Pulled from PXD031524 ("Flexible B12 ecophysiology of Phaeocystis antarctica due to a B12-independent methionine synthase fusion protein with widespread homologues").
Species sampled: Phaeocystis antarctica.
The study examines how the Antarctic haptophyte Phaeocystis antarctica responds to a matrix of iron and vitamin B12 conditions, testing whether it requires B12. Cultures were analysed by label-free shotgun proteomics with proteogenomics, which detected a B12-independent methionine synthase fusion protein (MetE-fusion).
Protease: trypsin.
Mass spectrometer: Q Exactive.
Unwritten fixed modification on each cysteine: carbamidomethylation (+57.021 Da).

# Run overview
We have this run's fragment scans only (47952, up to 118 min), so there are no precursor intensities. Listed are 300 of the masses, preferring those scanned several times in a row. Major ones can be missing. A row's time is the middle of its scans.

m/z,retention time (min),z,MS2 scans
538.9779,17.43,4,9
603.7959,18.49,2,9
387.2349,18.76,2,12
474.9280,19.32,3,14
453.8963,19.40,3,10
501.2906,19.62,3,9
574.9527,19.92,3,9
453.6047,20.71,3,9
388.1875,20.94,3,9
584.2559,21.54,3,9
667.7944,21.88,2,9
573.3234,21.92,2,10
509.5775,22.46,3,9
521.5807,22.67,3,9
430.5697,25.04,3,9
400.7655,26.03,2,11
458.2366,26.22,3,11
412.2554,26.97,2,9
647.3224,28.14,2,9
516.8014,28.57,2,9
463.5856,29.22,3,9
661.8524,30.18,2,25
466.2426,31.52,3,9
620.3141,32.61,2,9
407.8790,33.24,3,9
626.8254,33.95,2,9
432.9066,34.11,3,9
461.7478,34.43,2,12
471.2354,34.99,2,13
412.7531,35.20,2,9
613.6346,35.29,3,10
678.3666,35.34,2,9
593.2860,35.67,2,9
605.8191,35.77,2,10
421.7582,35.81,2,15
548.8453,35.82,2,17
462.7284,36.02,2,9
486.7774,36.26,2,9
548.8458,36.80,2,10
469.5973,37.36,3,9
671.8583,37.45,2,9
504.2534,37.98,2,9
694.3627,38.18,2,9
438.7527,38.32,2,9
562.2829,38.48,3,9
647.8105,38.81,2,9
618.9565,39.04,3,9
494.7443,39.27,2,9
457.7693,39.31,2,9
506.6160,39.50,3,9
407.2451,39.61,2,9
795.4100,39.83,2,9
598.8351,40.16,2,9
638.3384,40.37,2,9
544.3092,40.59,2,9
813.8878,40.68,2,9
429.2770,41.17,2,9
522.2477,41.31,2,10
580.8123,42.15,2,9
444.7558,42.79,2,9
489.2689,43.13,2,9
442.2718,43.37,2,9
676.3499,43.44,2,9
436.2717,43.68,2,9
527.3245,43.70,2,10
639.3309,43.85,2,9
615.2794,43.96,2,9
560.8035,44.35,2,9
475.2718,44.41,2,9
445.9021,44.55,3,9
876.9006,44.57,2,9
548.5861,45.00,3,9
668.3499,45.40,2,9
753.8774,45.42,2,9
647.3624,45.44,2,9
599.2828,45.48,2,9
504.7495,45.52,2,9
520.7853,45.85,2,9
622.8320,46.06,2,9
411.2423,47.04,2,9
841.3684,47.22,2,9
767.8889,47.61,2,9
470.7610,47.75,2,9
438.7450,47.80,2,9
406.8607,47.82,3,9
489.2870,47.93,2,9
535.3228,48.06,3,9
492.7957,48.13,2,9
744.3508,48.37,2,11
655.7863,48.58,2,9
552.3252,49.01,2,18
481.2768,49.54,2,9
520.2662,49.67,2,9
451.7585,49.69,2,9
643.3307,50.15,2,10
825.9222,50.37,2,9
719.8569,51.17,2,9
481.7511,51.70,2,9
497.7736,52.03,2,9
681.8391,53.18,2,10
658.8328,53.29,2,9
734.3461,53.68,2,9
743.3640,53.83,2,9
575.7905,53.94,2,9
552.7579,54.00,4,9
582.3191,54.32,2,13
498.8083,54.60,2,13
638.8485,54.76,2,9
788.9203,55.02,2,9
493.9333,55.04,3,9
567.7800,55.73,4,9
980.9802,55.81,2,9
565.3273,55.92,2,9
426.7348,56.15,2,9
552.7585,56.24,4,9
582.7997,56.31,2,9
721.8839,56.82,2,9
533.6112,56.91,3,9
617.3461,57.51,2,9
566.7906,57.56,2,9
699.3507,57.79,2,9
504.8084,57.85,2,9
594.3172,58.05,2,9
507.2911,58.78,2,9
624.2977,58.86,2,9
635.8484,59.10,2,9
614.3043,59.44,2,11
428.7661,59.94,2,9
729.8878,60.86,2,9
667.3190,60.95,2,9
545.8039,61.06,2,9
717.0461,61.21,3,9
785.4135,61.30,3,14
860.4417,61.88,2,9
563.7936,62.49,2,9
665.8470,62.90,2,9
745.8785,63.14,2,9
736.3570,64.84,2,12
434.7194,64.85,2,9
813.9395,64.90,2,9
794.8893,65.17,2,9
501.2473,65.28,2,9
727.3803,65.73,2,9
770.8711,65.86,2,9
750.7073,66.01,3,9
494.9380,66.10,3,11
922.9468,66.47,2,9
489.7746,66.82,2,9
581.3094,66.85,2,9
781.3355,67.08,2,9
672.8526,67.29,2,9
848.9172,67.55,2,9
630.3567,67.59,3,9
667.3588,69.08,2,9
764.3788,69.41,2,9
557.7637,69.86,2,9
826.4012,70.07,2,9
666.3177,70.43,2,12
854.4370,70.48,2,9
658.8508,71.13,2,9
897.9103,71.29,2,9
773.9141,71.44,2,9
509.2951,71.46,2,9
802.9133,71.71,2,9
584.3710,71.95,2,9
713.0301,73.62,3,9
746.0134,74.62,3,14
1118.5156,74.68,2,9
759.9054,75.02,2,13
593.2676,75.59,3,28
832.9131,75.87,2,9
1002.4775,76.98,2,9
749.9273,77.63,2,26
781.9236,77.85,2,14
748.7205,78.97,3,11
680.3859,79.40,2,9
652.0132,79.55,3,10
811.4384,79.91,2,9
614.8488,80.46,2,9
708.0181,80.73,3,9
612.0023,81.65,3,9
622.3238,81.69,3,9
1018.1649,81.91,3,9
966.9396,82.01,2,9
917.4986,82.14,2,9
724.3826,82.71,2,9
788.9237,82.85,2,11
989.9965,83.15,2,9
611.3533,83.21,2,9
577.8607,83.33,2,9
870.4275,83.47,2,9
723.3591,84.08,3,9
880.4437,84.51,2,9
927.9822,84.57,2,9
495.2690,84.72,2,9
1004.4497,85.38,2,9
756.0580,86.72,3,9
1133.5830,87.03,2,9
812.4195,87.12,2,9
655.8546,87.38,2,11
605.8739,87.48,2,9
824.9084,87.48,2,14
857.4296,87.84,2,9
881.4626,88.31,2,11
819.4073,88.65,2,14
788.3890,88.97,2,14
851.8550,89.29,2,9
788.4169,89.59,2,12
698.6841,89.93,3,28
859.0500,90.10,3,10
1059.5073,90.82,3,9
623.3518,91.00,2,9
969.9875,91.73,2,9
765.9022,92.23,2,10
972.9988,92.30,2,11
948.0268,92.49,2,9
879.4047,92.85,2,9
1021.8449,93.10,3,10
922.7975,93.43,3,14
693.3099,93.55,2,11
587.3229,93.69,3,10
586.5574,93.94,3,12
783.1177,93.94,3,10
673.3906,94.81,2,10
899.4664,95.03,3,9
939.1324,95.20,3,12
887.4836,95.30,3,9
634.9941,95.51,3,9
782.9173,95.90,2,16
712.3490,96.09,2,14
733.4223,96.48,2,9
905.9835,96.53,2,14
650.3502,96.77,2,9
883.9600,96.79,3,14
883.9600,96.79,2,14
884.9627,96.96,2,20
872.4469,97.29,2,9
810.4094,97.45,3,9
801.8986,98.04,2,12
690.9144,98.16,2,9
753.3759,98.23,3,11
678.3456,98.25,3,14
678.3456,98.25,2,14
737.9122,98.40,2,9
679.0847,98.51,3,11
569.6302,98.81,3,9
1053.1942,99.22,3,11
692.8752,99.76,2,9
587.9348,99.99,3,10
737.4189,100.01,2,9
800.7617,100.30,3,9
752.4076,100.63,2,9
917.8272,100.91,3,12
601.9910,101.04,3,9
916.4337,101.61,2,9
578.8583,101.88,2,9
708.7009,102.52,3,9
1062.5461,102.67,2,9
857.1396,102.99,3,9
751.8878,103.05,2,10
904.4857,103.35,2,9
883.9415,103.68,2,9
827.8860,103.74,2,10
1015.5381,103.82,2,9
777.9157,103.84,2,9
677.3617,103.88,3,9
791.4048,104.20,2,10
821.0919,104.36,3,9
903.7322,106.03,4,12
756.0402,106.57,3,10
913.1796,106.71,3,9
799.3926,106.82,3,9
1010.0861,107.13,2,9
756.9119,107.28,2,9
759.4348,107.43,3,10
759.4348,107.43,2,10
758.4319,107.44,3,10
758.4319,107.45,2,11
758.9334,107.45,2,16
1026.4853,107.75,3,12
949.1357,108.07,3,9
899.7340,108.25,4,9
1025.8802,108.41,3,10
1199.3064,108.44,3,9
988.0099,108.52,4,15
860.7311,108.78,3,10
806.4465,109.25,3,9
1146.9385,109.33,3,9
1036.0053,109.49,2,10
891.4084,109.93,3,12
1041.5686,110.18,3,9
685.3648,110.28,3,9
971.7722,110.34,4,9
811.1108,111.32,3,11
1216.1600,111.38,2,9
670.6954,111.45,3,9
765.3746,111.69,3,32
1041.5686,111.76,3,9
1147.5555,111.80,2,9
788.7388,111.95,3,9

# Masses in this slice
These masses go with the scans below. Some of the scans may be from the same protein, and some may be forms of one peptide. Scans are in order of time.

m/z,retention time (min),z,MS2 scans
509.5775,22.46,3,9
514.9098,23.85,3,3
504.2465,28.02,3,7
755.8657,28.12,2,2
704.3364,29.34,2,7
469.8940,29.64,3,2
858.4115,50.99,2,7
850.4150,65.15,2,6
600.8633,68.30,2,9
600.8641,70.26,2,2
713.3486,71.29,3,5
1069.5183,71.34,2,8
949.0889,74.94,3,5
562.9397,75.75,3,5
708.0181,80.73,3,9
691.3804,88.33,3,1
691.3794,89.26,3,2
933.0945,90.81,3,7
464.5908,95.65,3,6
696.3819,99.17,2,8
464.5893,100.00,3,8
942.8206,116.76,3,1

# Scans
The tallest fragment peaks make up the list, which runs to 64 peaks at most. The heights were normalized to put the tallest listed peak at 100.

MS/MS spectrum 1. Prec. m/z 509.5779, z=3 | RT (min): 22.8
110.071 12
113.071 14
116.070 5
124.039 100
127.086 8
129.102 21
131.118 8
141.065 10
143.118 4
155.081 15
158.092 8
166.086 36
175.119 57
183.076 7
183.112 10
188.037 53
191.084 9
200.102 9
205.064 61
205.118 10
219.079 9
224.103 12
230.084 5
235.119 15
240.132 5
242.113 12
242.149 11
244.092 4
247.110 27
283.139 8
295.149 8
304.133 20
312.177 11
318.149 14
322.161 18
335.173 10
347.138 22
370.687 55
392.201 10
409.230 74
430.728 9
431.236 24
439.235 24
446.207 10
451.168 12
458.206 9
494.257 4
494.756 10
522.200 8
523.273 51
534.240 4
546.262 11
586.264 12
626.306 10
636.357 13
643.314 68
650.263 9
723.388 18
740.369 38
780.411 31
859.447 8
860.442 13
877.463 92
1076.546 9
Best hit: GM(ox)VM(ox)AQPGSINPHR (99%)
Peaks accounted for:
mz,ion
175.119,y1 +R
312.177,y2 +H
409.230,y3 +P
205.118,y3++
523.273,y4 +N
636.357,y5 +I
723.388,y6 +S
780.411,y7 +G
877.463,y8 +P
439.235,y8++
205.064,b2 +GM(ox)
304.133,b3 +V
451.168,b4 +M(ox)
522.200,b5 +A
650.263,b6 +Q
158.092,y1-NH3
295.149,y2-NH3
392.201,y3-NH3
859.447,y8-H2O
860.442,y8-NH3
494.257,y9-H2O++
141.065,b2-CH4SO
240.132,b3-CH4SO
458.206,b5-CH4SO
586.264,b6-CH4SO
127.086,int(PG-CO)
155.081,int(PG)
191.084,int(M(ox)A-CO)
200.102,int(AQ)
219.079,int(M(ox)A)
224.103,int(PGS-H2O)
235.119,int(PH)
242.113,int(PGS)
247.110,int(M(ox)V)
283.139,int(QPG)
318.149,int(VM(ox)A)
347.138,int(M(ox)AQ)
446.207,int(VM(ox)AQ)
110.071,immonium H

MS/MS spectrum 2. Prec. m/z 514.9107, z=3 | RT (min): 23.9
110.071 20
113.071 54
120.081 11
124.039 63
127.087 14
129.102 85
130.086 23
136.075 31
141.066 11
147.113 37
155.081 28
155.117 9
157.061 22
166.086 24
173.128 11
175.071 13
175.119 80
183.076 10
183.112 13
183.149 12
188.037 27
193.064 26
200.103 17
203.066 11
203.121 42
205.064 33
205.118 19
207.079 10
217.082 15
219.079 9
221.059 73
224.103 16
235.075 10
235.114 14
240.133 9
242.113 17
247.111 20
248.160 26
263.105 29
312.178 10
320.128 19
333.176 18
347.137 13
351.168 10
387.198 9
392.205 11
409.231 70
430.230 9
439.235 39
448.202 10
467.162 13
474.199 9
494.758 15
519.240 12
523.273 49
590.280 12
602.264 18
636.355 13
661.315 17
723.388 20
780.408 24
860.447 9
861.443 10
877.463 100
Relative to scan 1, the neutral mass is about 16.00 Da heavier. Recurring here: that scan's y3, y3++, y4, y5, y6, y7, y8 and y8++. Shifted by that mass: that scan's b2 to 221.059, b3 to 320.128, b4 to 467.162.
Best hit: GM(diox)VM(ox)AQPGSINPHR (90%)
Peaks accounted for:
mz,ion
175.119,y1 +R
312.178,y2 +H
409.231,y3 +P
205.118,y3++
523.273,y4 +N
636.355,y5 +I
723.388,y6 +S
780.408,y7 +G
877.463,y8 +P
439.235,y8++
221.059,b2 +GM(diox)
320.128,b3 +V
467.162,b4 +M(ox)
392.205,y3-NH3
430.230,y8-H2O++
474.199,b5-CH4SO
602.264,b6-CH4SO
193.064,a2
127.087,int(PG-CO)
155.081,int(PG)
200.103,int(AQ)
219.079,int(M(ox)A)
224.103,int(PGS-H2O)
242.113,int(PGS)
247.111,int(VM(ox))
263.105,int(M(diox)V)
347.137,int(M(ox)AQ)
110.071,immonium H

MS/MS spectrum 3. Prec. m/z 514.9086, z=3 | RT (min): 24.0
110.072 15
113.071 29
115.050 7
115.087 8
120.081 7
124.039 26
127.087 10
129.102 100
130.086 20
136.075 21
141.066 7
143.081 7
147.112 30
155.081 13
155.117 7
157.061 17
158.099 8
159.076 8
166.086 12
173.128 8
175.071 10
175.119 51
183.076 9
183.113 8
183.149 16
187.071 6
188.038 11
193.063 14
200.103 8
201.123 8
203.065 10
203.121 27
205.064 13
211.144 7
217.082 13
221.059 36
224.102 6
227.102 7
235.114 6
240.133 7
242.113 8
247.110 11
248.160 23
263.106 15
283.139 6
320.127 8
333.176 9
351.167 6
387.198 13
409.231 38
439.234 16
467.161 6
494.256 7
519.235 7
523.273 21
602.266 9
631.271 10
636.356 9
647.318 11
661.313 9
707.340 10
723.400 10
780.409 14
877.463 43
Same precursor as scan 2 and at about the same time. Shared peaks include scan 2's b4, y1, y3, y4, y5, y7, y8 and y8++.
Best hit: GM(diox)VM(ox)AQPGSINPHR (90%)
Peaks accounted for:
mz,ion
175.119,y1 +R
409.231,y3 +PH
523.273,y4 +N
636.356,y5 +I
780.409,y7 +GS
877.463,y8 +P
439.234,y8++
221.059,b2 +GM(diox)
320.127,b3 +V
467.161,b4 +M(ox)
494.256,y9-H2O++
193.063,a2
224.102,int(PGS-H2O)
242.113,int(PGS)
283.139,int(QPG)
110.072,immonium H

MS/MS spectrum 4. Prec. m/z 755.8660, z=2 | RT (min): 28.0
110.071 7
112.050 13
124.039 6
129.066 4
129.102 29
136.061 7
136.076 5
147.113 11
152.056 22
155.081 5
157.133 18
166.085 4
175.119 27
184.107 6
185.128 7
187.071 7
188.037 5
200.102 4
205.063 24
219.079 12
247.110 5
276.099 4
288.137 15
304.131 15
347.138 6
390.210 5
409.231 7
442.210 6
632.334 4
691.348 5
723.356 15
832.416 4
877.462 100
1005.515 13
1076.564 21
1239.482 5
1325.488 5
Against scan 1, the neutral mass is about 15.99 Da lighter. Recurring here: scan 1's b2, b3, y1, y3 and y8.
Best hit: GM(ox)VMAQPGSINPHR (95%)
Peaks accounted for:
mz,ion
175.119,y1 +R
409.231,y3 +PH
877.462,y8
1005.515,y9 +Q
1076.564,y10 +A
205.063,b2 +GM(ox)
304.131,b3 +V
442.210,b5-CH4SO
155.081,int(PG)
200.102,int(AQ)
247.110,int(M(ox)V)
110.071,immonium H

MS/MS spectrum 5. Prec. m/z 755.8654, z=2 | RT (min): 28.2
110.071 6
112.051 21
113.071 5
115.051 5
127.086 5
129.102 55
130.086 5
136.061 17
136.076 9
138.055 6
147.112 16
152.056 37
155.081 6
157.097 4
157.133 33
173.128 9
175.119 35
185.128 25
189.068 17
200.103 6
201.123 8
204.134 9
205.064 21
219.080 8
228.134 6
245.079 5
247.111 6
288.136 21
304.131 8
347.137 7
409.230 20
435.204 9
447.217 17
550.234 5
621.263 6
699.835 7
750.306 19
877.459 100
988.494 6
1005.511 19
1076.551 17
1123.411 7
The same precursor as scan 4 and at about the same time. A modification may sit on another residue here, which would move the fragments between the two sites. Shared peaks include scan 4's y1, y3, y8, y9 and y10.
Best hit: GMVM(ox)AQPGSINPHR (80%); GM(ox)VMAQPGSINPHR (20%)
Positional isomers that this scan does not fully resolve.
Peaks accounted for, taking the likeliest candidate:
mz,ion
175.119,y1 +R
409.230,y3 +PH
877.459,y8
1005.511,y9 +Q
1076.551,y10 +A
189.068,b2 +GM
288.136,b3 +V
988.494,y9-NH3
347.137,int(M(ox)AQ)
110.071,immonium H

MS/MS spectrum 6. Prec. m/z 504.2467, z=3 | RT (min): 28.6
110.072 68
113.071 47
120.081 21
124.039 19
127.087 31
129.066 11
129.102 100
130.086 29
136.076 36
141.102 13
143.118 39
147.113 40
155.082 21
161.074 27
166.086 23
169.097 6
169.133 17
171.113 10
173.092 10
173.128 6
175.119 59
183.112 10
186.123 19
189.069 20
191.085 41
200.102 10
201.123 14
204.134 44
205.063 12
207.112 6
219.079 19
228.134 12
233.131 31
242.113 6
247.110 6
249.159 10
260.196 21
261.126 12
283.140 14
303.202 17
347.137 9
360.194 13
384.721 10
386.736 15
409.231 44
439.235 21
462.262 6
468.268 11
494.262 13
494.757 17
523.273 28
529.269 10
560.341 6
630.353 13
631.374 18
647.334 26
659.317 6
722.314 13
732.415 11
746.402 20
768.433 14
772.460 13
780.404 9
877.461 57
Same neutral mass as scan 4, in a different charge state. A modification may sit on another residue here, which would move the fragments between the two sites. Recurring here: that scan's y1, y3 and y8.
Best hit: GMVM(ox)AQPGSINPHR (75%); GM(ox)VMAQPGSINPHR (15%)
Positional isomers that this scan does not fully resolve.
Peaks accounted for, taking the likeliest candidate:
mz,ion
175.119,y1 +R
409.231,y3 +PH
523.273,y4 +N
780.404,y7 +GSI
877.461,y8 +P
439.235,y8++
189.069,b2 +GM
494.262,y9-H2O++
161.074,a2
242.113,int(PGS)
283.140,int(QPG)
347.137,int(M(ox)AQ)
110.072,immonium H
Probable second peptide in the scan: M(ox)AGVDHIHAGTVVGK [z=3] - y1 147.113, y2 204.134, b2 219.079, y3 303.202, y6 560.341, y7 631.374, y8 768.433

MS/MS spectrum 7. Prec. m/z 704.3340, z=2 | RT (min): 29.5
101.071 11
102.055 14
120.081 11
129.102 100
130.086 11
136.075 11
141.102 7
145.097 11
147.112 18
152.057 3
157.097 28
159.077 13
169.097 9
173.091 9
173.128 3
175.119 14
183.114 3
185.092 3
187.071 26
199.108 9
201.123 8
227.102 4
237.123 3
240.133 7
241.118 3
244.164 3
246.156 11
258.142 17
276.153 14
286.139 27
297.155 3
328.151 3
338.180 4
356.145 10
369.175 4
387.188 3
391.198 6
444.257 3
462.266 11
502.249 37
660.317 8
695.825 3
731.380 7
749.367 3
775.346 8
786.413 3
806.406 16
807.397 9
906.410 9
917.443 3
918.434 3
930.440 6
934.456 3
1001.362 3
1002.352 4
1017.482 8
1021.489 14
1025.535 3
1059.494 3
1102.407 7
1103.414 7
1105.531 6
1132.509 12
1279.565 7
Best hit: KFDEIDSAPEEK (99%)
Peaks accounted for:
mz,ion
147.112,y1 +K
276.153,y2 +E
502.249,y4 +PE
660.317,y6 +SA
775.346,y7 +D
1017.482,y9 +EI
1279.565,y11 +FD
391.198,b3 +KFD
906.410,b8
1132.509,b10 +PE
129.102,y1-H2O
130.086,y1-NH3
258.142,y2-H2O
387.188,y3-H2O
695.825,p-NH3++
356.145,int(PEE)
102.055,immonium E
120.081,immonium F

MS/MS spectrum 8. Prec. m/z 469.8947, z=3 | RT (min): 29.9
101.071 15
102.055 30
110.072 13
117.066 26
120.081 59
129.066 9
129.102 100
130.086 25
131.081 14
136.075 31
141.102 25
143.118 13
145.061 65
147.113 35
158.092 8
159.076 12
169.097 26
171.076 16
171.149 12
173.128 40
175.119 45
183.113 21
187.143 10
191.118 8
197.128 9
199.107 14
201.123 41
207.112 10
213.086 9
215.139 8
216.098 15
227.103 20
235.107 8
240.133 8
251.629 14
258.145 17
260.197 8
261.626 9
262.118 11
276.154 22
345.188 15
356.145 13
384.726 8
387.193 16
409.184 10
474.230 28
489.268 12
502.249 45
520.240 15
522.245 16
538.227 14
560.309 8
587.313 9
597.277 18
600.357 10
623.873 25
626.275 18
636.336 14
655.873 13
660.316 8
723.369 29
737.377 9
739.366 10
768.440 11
The same neutral mass as scan 7, in a different charge state and at about the same time. Shared peaks include scan 7's y1, y2, y4 and y6.
Best hit: KFDEIDSAPEEK (90%)
Peaks accounted for:
mz,ion
147.113,y1 +K
276.154,y2 +E
502.249,y4 +PE
251.629,y4++
660.316,y6 +SA
520.240,b4
129.102,y1-H2O
130.086,y1-NH3
258.145,y2-H2O
409.184,b7-H2O++
356.145,int(PEE)
102.055,immonium E
120.081,immonium F
Probable second peptide in the scan: SGASFDNLK [z=2] - b2 145.061, b3 216.098, y2 260.197, y4 489.268, y5 636.336, y6 723.369

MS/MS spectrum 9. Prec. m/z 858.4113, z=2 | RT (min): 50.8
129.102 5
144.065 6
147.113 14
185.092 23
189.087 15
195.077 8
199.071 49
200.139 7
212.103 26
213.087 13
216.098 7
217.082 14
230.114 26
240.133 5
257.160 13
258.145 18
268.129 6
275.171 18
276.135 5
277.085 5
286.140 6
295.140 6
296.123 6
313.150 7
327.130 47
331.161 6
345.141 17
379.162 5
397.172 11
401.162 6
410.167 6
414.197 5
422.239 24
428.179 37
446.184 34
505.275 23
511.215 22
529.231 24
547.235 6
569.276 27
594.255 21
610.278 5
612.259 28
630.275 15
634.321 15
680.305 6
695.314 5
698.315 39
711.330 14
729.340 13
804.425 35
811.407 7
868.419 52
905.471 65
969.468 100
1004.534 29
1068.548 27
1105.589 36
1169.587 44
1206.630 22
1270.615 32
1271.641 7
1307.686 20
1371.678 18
Best hit: DTQTTTVTGIEM(ox)FQK (99%)
Peaks accounted for:
mz,ion
147.113,y1 +K
275.171,y2 +Q
422.239,y3 +F
569.276,y4 +M(ox)
698.315,y5 +E
811.407,y6 +I
868.419,y7 +G
969.468,y8 +T
1068.548,y9 +V
1169.587,y10 +T
1270.615,y11 +T
1371.678,y12 +T
217.082,b2 +DT
345.141,b3 +Q
446.184,b4 +T
547.235,b5 +T
129.102,y1-H2O
257.160,y2-H2O
258.145,y2-NH3
505.275,y4-CH4SO
634.321,y5-CH4SO
680.305,y5-H2O
804.425,y7-CH4SO
905.471,y8-CH4SO
1004.534,y9-CH4SO
1105.589,y10-CH4SO
1206.630,y11-CH4SO
1307.686,y12-CH4SO
199.071,b2-H2O
327.130,b3-H2O
428.179,b4-H2O
529.231,b5-H2O
630.275,b6-H2O
729.340,b7-H2O
189.087,a2
212.103,int(TQ-H2O)
230.114,int(TQ)
276.135,int(FQ)
277.085,int(EM(ox))
313.150,int(TQT-H2O)
331.161,int(TQT)

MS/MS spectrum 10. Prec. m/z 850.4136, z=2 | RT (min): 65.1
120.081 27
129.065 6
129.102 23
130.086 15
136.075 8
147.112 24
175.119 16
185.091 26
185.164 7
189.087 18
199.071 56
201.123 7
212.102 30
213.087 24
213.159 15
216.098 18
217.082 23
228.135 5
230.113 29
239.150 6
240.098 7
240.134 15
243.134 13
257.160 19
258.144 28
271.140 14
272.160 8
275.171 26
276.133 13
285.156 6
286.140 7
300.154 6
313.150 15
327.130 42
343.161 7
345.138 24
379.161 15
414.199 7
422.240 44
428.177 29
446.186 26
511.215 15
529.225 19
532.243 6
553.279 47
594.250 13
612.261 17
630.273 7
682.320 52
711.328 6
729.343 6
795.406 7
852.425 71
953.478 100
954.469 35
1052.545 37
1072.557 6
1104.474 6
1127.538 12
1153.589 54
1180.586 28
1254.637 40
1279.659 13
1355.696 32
Compared with scan 9, the neutral mass is about 16.00 Da lighter. The peaks in common include scan 9's b2, b3, b4, y1, y2 and y3. Shifted by that mass: that scan's y4 to 553.279, y5 to 682.320, y6 to 795.406, y7 to 852.425, y8 to 953.478.
Best hit: DTQTTTVTGIEMFQK (99%)
Peaks accounted for:
mz,ion
147.112,y1 +K
275.171,y2 +Q
422.240,y3 +F
553.279,y4 +M
682.320,y5 +E
795.406,y6 +I
852.425,y7 +G
953.478,y8 +T
1052.545,y9 +V
1153.589,y10 +T
1254.637,y11 +T
1355.696,y12 +T
217.082,b2 +DT
345.138,b3 +Q
446.186,b4 +T
129.102,y1-H2O
130.086,y1-NH3
257.160,y2-H2O
258.144,y2-NH3
199.071,b2-H2O
327.130,b3-H2O
428.177,b4-H2O
529.225,b5-H2O
630.273,b6-H2O
729.343,b7-H2O
189.087,a2
201.123,int(TV)
212.102,int(TQ-H2O)
230.113,int(TQ)
243.134,int(IE)
272.160,int(TGI)
276.133,int(FQ)
300.154,int(GIE)
120.081,immonium F

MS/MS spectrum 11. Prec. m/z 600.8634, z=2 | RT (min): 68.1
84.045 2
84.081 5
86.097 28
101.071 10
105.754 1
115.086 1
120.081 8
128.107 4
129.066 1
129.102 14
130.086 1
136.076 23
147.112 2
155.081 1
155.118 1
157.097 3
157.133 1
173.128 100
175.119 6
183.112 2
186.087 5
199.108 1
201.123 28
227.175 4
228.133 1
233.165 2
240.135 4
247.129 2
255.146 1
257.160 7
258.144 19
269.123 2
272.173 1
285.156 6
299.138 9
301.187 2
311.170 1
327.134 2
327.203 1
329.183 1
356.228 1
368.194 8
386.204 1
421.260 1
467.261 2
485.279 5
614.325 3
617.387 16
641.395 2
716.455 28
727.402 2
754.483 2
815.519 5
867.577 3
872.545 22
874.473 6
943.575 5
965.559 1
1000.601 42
Best hit: TVGAGVVSK(me3)ILD (85%); none of these (15%)
Peaks accounted for:
mz,ion
247.129,y2 +LD
617.387,y5 +SK(me3)I
716.455,y6 +V
815.519,y7 +V
872.545,y8 +G
943.575,y9 +A
1000.601,y10 +G
201.123,b2 +TV
258.144,b3 +G
329.183,b4 +A
386.204,b5 +G
421.260,b9++
183.112,b2-H2O
240.135,b3-H2O
311.170,b4-H2O
368.194,b5-H2O
467.261,b6-H2O
173.128,a2
301.187,a4
101.071,int(GA-CO)
129.066,int(GA)
129.102,int(VG-CO)
157.097,int(VG)
186.087,int(GAG)
227.175,int(IL)
228.133,int(VGA)
285.156,int(VGAG)
327.203,int(AGVV)
86.097,immonium L/I

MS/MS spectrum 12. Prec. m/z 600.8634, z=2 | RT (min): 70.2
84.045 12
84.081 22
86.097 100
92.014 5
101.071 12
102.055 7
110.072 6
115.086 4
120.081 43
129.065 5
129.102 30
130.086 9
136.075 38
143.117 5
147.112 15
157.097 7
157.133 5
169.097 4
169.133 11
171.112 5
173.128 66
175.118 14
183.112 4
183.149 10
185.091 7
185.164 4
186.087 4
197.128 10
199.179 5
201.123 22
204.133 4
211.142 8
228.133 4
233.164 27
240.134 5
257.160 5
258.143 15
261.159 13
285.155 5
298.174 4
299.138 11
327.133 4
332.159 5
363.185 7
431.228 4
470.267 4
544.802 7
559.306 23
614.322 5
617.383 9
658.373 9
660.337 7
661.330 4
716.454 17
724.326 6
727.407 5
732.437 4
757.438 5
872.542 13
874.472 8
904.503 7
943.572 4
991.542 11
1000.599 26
Best hit: TVGAGVVSK(me3)ILD (35%); none of these (65%)
Peaks accounted for:
mz,ion
617.383,y5
716.454,y6 +V
872.542,y8 +GV
943.572,y9 +A
1000.599,y10 +G
201.123,b2 +TV
258.143,b3 +G
183.112,b2-H2O
240.134,b3-H2O
173.128,a2
186.087,int(GAG)
228.133,int(VGA)
285.155,int(VGAG)
86.097,immonium L/I

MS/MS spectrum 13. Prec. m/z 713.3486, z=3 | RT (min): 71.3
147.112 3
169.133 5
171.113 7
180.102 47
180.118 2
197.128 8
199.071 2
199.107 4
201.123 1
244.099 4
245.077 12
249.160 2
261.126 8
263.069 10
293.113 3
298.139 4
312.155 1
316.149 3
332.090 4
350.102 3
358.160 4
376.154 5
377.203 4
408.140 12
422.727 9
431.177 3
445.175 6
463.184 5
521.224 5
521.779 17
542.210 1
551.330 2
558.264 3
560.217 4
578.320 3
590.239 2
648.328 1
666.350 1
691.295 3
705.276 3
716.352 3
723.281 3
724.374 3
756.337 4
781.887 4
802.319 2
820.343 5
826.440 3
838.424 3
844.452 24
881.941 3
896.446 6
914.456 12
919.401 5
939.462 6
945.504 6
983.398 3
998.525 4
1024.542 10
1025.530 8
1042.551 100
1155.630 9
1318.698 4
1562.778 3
Best hit: LM(ox)DSIDEYIPTPVRDTEK (99%)
Peaks accounted for:
mz,ion
147.112,y1 +K
377.203,y3 +TE
648.328,y5 +RD
844.452,y7 +PV
422.727,y7++
945.504,y8 +T
1042.551,y9 +P
521.779,y9++
1155.630,y10 +I
578.320,y10++
1318.698,y11 +Y
724.374,y12++ +E
1562.778,y13 +D
781.887,y13++
838.424,y14++ +I
881.941,y15++ +S
939.462,y16++ +D
261.126,b2 +LM(ox)
376.154,b3 +D
463.184,b4 +S
691.295,b6 +ID
820.343,b7 +E
983.398,b8 +Y
180.102,y3-H2O++
826.440,y7-H2O
1024.542,y9-H2O
1025.530,y9-NH3
197.128,b2-CH4SO
312.155,b3-CH4SO
445.175,b4-H2O
558.264,b5-H2O
756.337,b7-CH4SO
802.319,b7-H2O
919.401,b8-CH4SO
171.113,int(PT-CO)
199.107,int(PT)
201.123,int(SI)
245.077,int(DE)
263.069,int(M(ox)D)
293.113,int(EY)
298.139,int(DSI-H2O)
316.149,int(DSI)
332.090,int(M(ox)DS-H2O)
350.102,int(M(ox)DS)
358.160,int(IDE)
408.140,int(DEY)
431.177,int(DSID)
521.224,int(IDEY)
551.330,int(PTPVR)

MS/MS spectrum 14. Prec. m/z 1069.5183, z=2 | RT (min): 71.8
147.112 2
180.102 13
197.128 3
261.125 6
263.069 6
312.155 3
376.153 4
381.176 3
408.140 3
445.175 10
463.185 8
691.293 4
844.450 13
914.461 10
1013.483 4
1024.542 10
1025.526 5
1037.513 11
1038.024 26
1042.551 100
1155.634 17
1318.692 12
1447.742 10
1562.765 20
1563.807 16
The same neutral mass as scan 13, in a different charge state. Shared peaks include scan 13's b4, b6, y1, y7, y9, y10, y11 and y13.
Best hit: LM(ox)DSIDEYIPTPVRDTEK (99%)
Peaks accounted for:
mz,ion
147.112,y1 +K
844.450,y7
1042.551,y9 +PT
1155.634,y10 +I
1318.692,y11 +Y
1447.742,y12 +E
1562.765,y13 +D
261.125,b2 +LM(ox)
376.153,b3 +D
463.185,b4 +S
691.293,b6 +ID
1024.542,y9-H2O
1025.526,y9-NH3
197.128,b2-CH4SO
312.155,b3-CH4SO
445.175,b4-H2O
1037.513,p-CH4SO++
263.069,int(M(ox)D)
408.140,int(DEY)

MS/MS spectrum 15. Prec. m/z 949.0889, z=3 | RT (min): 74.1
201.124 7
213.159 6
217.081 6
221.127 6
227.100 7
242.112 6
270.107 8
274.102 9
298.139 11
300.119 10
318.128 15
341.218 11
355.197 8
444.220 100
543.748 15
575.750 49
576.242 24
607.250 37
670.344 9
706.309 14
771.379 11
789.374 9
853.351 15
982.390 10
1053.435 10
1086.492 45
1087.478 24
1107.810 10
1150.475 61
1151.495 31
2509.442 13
Best hit: TTDVTGTIVQFTGDDGSPAEM(ox)VM(diox)PGDR (40%); none of these (60%)
Peaks accounted for:
mz,ion
444.220,y4
607.250,y5 +M(diox)
706.309,y6 +V
853.351,y7 +M(ox)
982.390,y8 +E
1053.435,y9 +A
1150.475,y10 +P
575.750,y10++
318.128,b3 +TTD
1086.492,y10-CH4SO
543.748,y10-CH4SO++
300.119,b3-H2O
771.379,b8-H2O
201.124,int(VT)
213.159,int(IV)
217.081,int(TD)
242.112,int(GSP)
270.107,int(PGD)
274.102,int(TGD)
298.139,int(PAE)
341.218,int(IVQ)

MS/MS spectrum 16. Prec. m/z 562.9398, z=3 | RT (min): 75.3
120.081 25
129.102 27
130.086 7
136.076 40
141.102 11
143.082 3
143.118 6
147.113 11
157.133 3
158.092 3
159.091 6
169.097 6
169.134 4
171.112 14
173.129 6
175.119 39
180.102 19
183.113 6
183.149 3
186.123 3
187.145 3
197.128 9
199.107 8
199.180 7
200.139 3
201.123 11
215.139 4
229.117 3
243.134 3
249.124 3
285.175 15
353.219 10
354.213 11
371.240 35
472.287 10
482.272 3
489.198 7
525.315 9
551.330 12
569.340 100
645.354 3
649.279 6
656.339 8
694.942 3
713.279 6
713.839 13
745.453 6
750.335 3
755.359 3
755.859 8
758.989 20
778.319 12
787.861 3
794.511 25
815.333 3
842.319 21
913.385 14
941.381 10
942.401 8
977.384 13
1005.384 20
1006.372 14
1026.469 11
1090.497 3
Best hit: LM(ox)DSIDEYIPTPVR with a sodium ion in place of a proton (+21.982 Da) (unlocalised) (90%)
Peaks accounted for:
mz,ion
175.119,y1 +R
371.240,y3 +PV
186.123,y3++
472.287,y4 +T
569.340,y5 +P
285.175,y5++
713.839,y12++
713.279,b6
842.319,b7 +E
1005.384,b8 +Y
158.092,y1-NH3
354.213,y3-NH3
551.330,y5-H2O
197.128,b2-CH4SO
649.279,b6-CH4SO
778.319,b7-CH4SO
941.381,b8-CH4SO
977.384,a8
171.112,int(PT-CO)
173.129,int(SI-CO)
183.113,int(SI-H2O)
199.107,int(PT)
201.123,int(SI)
136.076,immonium Y

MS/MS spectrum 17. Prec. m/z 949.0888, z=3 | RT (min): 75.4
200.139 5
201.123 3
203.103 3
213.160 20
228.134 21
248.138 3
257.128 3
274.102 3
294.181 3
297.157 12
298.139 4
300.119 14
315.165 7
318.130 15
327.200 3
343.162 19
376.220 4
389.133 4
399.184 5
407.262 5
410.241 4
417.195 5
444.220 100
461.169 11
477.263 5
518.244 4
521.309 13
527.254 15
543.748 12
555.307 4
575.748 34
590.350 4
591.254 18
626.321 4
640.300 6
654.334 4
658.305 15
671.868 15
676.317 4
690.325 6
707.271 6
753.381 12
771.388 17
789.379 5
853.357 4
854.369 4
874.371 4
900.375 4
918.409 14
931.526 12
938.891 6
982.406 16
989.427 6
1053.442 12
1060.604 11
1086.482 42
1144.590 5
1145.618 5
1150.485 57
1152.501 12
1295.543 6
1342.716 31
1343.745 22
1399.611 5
Best hit: TTDVTGTIVQFTGDDGSPAEM(diox)VM(ox)PGDR (40%); none of these (60%)
Peaks accounted for:
mz,ion
444.220,y4
591.254,y5 +M(ox)
690.325,y6 +V
853.357,y7 +M(diox)
982.406,y8 +E
1053.442,y9 +A
1150.485,y10 +P
575.748,y10++
203.103,b2 +TT
318.130,b3 +D
417.195,b4 +V
518.244,b5 +T
676.317,b7 +GT
527.254,y5-CH4SO
1086.482,y10-CH4SO
543.748,y10-CH4SO++
300.119,b3-H2O
399.184,b4-H2O
658.305,b7-H2O
771.388,b8-H2O
200.139,int(VQ-CO)
201.123,int(VT)
213.160,int(IV)
228.134,int(VQ)
274.102,int(TGD)
298.139,int(PAE)
389.133,int(TGDD)
461.169,int(PAEM(diox))
707.271,int(PAEM(diox)VM(ox))

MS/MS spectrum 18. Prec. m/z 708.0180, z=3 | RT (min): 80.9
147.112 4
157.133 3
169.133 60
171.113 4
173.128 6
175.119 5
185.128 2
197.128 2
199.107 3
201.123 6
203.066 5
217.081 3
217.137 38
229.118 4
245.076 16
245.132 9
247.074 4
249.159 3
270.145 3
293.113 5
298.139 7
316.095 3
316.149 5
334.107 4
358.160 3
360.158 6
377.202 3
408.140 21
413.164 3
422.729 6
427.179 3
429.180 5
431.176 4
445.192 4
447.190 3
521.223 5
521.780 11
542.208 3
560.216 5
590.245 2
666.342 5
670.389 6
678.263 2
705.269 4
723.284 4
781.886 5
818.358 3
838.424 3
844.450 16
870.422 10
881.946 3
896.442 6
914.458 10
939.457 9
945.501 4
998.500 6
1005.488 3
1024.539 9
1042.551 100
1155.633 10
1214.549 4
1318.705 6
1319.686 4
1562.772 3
Compared with scan 14, the neutral mass is about 15.99 Da lighter. Recurring here: scan 14's y1, y7, y9, y10, y11 and y13. Shifted by that mass: that scan's b2 to 245.132, b3 to 360.158, b4 to 447.190.
Best hit: LMDSIDEYIPTPVRDTEK (99%)
Peaks accounted for:
mz,ion
147.112,y1 +K
377.202,y3 +TE
844.450,y7
422.729,y7++
945.501,y8 +T
1042.551,y9 +P
521.780,y9++
1155.633,y10 +I
1318.705,y11 +Y
1562.772,y13 +DE
781.886,y13++
838.424,y14++ +I
881.946,y15++ +S
939.457,y16++ +D
245.132,b2 +LM
360.158,b3 +D
447.190,b4 +S
1024.539,y9-H2O
429.180,b4-H2O
217.137,a2
169.133,int(PV-CO)
171.113,int(PT-CO)
173.128,int(SI-CO)
197.128,int(PV)
199.107,int(PT)
201.123,int(SI)
203.066,int(DS)
217.081,int(DT)
229.118,int(ID)
245.076,int(DE)
247.074,int(MD)
293.113,int(EY)
298.139,int(DSI-H2O)
316.095,int(MDS-H2O)
316.149,int(DSI)
334.107,int(MDS)
358.160,int(IDE)
408.140,int(DEY)
431.176,int(DSID)
445.192,int(SIDE)
521.223,int(IDEY)

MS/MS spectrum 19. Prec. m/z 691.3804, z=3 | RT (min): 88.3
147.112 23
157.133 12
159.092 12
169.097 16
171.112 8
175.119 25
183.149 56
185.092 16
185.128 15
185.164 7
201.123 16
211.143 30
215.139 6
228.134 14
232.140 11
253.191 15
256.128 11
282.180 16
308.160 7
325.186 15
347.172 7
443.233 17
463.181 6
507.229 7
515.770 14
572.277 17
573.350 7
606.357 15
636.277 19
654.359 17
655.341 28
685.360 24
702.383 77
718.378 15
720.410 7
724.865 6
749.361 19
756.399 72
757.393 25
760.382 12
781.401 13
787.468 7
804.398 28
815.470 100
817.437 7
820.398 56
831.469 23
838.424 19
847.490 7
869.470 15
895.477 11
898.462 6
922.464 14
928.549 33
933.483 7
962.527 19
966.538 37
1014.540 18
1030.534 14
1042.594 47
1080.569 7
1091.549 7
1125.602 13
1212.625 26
Best hit: IK(me2)MTAELINPIAIEQGM(ox)R (85%); none of these (15%)
Peaks accounted for:
mz,ion
175.119,y1 +R
507.229,y4 +QGM(ox)
636.277,y5 +E
749.361,y6 +I
820.398,y7 +A
933.483,y8 +I
1030.534,y9 +P
515.770,y9++
702.383,b6
815.470,b7 +L
928.549,b8 +I
1042.594,b9 +N
443.233,y4-CH4SO
572.277,y5-CH4SO
756.399,y7-CH4SO
966.538,y9-CH4SO
253.191,b2-NH3
685.360,b6-NH3
282.180,int(PIA)
325.186,int(INP)

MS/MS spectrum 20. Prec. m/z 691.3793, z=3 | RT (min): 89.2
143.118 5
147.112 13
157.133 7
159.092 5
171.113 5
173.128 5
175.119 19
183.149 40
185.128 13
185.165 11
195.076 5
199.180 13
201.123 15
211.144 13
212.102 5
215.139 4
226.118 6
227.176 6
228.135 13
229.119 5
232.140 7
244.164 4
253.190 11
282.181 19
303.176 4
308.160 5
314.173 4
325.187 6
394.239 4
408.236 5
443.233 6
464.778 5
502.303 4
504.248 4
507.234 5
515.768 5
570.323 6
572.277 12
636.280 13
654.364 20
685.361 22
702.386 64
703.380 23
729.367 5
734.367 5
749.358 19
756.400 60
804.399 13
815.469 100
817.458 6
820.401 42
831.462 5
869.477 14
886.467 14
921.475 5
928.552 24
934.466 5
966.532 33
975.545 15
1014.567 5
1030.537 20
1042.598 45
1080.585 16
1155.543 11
The same precursor as scan 19. Recurring here: scan 19's b9, y1, y4, y5, y6, y7, y9 and y9++.
Best hit: IK(me2)MTAELINPIAIEQGM(ox)R (85%); none of these (15%)
Peaks accounted for:
mz,ion
175.119,y1 +R
507.234,y4 +QGM(ox)
636.280,y5 +E
749.358,y6 +I
820.401,y7 +A
1030.537,y9 +PI
515.768,y9++
502.303,b4
702.386,b6 +AE
815.469,b7 +L
408.236,b7++
928.552,b8 +I
464.778,b8++
1042.598,b9 +N
570.323,b10++ +P
443.233,y4-CH4SO
572.277,y5-CH4SO
756.400,y7-CH4SO
869.477,y8-CH4SO
966.532,y9-CH4SO
1080.585,y10-CH4SO
253.190,b2-NH3
685.361,b6-NH3
157.133,int(IA-CO)
183.149,int(PI-CO)
185.128,int(IA)
199.180,int(LI-CO)
211.144,int(PI)
212.102,int(NP)
227.176,int(LI)
228.135,int(IN)
282.181,int(PIA)
314.173,int(AEL)
325.187,int(INP)

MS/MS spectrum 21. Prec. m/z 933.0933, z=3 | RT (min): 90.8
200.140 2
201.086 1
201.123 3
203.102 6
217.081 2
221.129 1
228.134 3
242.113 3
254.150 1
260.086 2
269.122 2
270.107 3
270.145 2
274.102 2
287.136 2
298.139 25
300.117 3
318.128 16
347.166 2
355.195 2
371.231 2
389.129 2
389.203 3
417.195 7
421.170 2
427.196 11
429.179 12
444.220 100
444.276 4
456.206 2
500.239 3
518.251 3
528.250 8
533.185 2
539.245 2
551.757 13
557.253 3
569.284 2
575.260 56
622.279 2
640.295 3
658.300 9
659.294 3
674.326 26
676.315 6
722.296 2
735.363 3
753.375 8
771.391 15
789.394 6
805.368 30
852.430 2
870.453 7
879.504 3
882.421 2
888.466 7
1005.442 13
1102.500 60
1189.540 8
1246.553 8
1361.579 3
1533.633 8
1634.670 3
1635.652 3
Best hit: TTDVTGTIVQFTGDDGSPAEMVMPGDR (99%)
Peaks accounted for:
mz,ion
347.166,y3 +GDR
444.220,y4 +P
674.326,y6 +VM
805.368,y7 +M
1005.442,y9 +AE
1102.500,y10 +P
551.757,y10++
1189.540,y11 +S
1246.553,y12 +G
1361.579,y13 +D
1533.633,y15 +GD
1634.670,y16 +T
203.102,b2 +TT
318.128,b3 +D
417.195,b4 +V
518.251,b5 +T
575.260,b6 +G
676.315,b7 +T
789.394,b8 +I
888.466,b9 +V
427.196,y4-NH3
300.117,b3-H2O
500.239,b5-H2O
557.253,b6-H2O
658.300,b7-H2O
771.391,b8-H2O
870.453,b9-H2O
389.203,a4
200.140,int(VQ-CO)
201.086,int(AE)
201.123,int(VT)
217.081,int(TD)
228.134,int(VQ)
242.113,int(GSP)
260.086,int(DGS)
270.107,int(PGD)
274.102,int(TGD)
298.139,int(PAE)
371.231,int(GTIV)
389.129,int(TGDD)
421.170,int(FTGD)
429.179,int(PAEM)
528.250,int(PAEMV)

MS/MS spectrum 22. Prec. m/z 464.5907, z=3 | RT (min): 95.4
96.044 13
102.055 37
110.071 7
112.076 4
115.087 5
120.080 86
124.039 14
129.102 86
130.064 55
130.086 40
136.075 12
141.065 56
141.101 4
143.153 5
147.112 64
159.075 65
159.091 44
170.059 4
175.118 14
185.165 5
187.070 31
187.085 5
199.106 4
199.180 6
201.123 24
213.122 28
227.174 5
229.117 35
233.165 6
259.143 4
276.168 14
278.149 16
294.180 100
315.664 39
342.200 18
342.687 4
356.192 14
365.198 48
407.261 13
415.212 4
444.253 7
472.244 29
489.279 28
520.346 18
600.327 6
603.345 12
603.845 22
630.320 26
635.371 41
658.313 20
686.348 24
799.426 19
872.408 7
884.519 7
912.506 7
Best hit: GEDK(me3)WVDLIFK (85%); none of these (15%)
Peaks accounted for:
mz,ion
147.112,y1 +K
294.180,y2 +F
407.261,y3 +I
520.346,y4 +L
635.371,y5 +D
603.345,y9++
187.070,b2 +GE
658.313,b5 +DK(me3)W
872.408,b7 +VD
129.102,y1-H2O
130.086,y1-NH3
276.168,y2-H2O
159.075,a2
630.320,a5
199.180,int(LI-CO)
201.123,int(DL-CO)
227.174,int(LI)
229.117,int(DL)
342.200,int(DLI)
102.055,immonium E
120.080,immonium F
159.091,immonium W

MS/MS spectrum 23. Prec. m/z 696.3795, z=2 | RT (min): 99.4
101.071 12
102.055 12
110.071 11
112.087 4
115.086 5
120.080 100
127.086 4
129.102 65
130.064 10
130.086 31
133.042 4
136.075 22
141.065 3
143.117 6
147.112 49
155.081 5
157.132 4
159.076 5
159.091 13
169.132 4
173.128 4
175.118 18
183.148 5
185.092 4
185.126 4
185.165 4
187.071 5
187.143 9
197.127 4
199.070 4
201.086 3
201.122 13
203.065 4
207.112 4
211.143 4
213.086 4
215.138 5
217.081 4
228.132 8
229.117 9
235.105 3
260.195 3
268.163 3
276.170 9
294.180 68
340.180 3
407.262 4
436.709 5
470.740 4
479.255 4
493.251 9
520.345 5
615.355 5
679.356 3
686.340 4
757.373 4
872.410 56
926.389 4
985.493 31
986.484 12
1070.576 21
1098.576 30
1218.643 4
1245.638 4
The same neutral mass as scan 22, in a different charge state, but 4 min later. The peaks in common include scan 22's b2, b7, y1, y2, y3 and y4.
Best hit: GEDK(me3)WVDLIFK (85%); none of these (15%)
Peaks accounted for:
mz,ion
147.112,y1 +K
294.180,y2 +F
407.262,y3 +I
520.345,y4 +L
187.071,b2 +GE
872.410,b7
436.709,b7++
985.493,b8 +L
493.251,b8++
1098.576,b9 +I
1245.638,b10 +F
129.102,y1-H2O
130.086,y1-NH3
276.170,y2-H2O
159.076,a2
1070.576,a9
201.122,int(DL-CO)
229.117,int(DL)
102.055,immonium E
120.080,immonium F
159.091,immonium W

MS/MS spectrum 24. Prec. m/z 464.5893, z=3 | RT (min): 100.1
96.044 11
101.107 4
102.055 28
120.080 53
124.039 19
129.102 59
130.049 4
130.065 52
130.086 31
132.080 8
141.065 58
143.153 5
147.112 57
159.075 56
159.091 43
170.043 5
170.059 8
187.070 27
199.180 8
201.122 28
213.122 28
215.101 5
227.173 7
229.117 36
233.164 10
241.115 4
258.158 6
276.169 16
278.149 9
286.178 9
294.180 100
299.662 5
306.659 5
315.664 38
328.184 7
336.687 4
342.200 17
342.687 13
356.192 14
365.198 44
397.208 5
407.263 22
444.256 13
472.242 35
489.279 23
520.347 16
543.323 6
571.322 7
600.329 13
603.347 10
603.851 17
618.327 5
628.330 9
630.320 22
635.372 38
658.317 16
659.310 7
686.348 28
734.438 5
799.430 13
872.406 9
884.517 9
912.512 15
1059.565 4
Same neutral mass as scan 23, in a different charge state. The peaks in common include scan 23's b2, b7, y1, y2, y3 and y4.
Best hit: GEDK(me3)WVDLIFK (85%); none of these (15%)
Peaks accounted for:
mz,ion
147.112,y1 +K
294.180,y2 +F
407.263,y3 +I
520.347,y4 +L
635.372,y5 +D
734.438,y6 +V
603.347,y9++ +DK(me3)W
187.070,b2 +GE
472.242,b4 +DK(me3)
658.317,b5 +W
872.406,b7 +VD
129.102,y1-H2O
130.086,y1-NH3
276.169,y2-H2O
159.075,a2
630.320,a5
199.180,int(LI-CO)
201.122,int(DL-CO)
215.101,int(VD)
227.173,int(LI)
229.117,int(DL)
328.184,int(VDL)
342.200,int(DLI)
571.322,int(DK(me3)WV)
101.107,immonium K
102.055,immonium E
120.080,immonium F
159.091,immonium W

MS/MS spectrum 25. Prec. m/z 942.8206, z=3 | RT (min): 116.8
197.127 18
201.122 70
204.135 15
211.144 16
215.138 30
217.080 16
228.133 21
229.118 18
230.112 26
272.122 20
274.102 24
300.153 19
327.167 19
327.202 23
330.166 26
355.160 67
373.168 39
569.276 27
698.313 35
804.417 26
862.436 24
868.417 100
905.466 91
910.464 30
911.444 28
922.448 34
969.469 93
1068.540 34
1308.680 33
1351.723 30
Compared with scan 9, the neutral mass is about 1110.63 Da heavier. Recurring here: scan 9's y4, y5, y7, y8 and y9.
Best hit: VGDTVEIVGLKDTQTTTVTGIEM(ox)FQK (90%)
Peaks accounted for:
mz,ion
569.276,y4
698.313,y5 +E
868.417,y7 +GI
969.469,y8 +T
1068.540,y9 +V
922.448,y16++
272.122,b3 +VGD
373.168,b4 +T
804.417,y7-CH4SO
905.466,y8-CH4SO
355.160,b4-H2O
201.122,int(TV)
217.080,int(DT)
229.118,int(VE)
230.112,int(TQ)
274.102,int(GDT)
300.153,int(GIE)
330.166,int(TVE)

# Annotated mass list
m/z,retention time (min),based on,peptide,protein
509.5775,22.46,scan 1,GM(ox)VM(ox)AQPGSINPHR,tufA
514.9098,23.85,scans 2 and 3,GM(diox)VM(ox)AQPGSINPHR,tufA
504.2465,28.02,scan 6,GMVM(ox)AQPGSINPHR (site uncertain),tufA
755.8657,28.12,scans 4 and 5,GM(ox)VMAQPGSINPHR,tufA
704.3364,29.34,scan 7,KFDEIDSAPEEK,tufA
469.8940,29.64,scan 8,KFDEIDSAPEEK,tufA
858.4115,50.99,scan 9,DTQTTTVTGIEM(ox)FQK,tufA
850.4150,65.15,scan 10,DTQTTTVTGIEMFQK,tufA
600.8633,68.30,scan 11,TVGAGVVSK(me3)ILD,tufA
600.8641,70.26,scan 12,TVGAGVVSK(me3)ILD (only a guess),"tufA, if the peptide is right"
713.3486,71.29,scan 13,LM(ox)DSIDEYIPTPVRDTEK,tufA
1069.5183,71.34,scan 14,LM(ox)DSIDEYIPTPVRDTEK,tufA
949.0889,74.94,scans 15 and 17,TTDVTGTIVQFTGDDGSPAEM(diox)VM(ox)PGDR (only a guess),"tufA, if the peptide is right"
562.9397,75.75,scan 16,"LM(ox)DSIDEYIPTPVR, carrying a sodium ion in place of a proton (+21.982 Da) at an undetermined site",tufA
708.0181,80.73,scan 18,LMDSIDEYIPTPVRDTEK,tufA
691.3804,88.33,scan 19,IK(me2)MTAELINPIAIEQGM(ox)R,tufA
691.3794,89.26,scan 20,IK(me2)MTAELINPIAIEQGM(ox)R,tufA
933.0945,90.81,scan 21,TTDVTGTIVQFTGDDGSPAEMVMPGDR,tufA
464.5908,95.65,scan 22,GEDK(me3)WVDLIFK,tufA
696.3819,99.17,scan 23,GEDK(me3)WVDLIFK,tufA
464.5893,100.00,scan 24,GEDK(me3)WVDLIFK,tufA
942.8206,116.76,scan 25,VGDTVEIVGLKDTQTTTVTGIEM(ox)FQK,tufA

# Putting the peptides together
- Scans 1, 2, 3, 4, 5, 6, 7, 8, 9, 10, 11, 13, 14, 16, 18, 19, 20, 21, 22, 23, 24 and 25: 10 peptides of Elongation factor Tu (tufA, G9FI86). These scans cover residues 47-58, 191-219, 249-274, 300-313, 345-389 and 398-409 of its 409 residues. Scans 12, 15 and 17 may belong here too.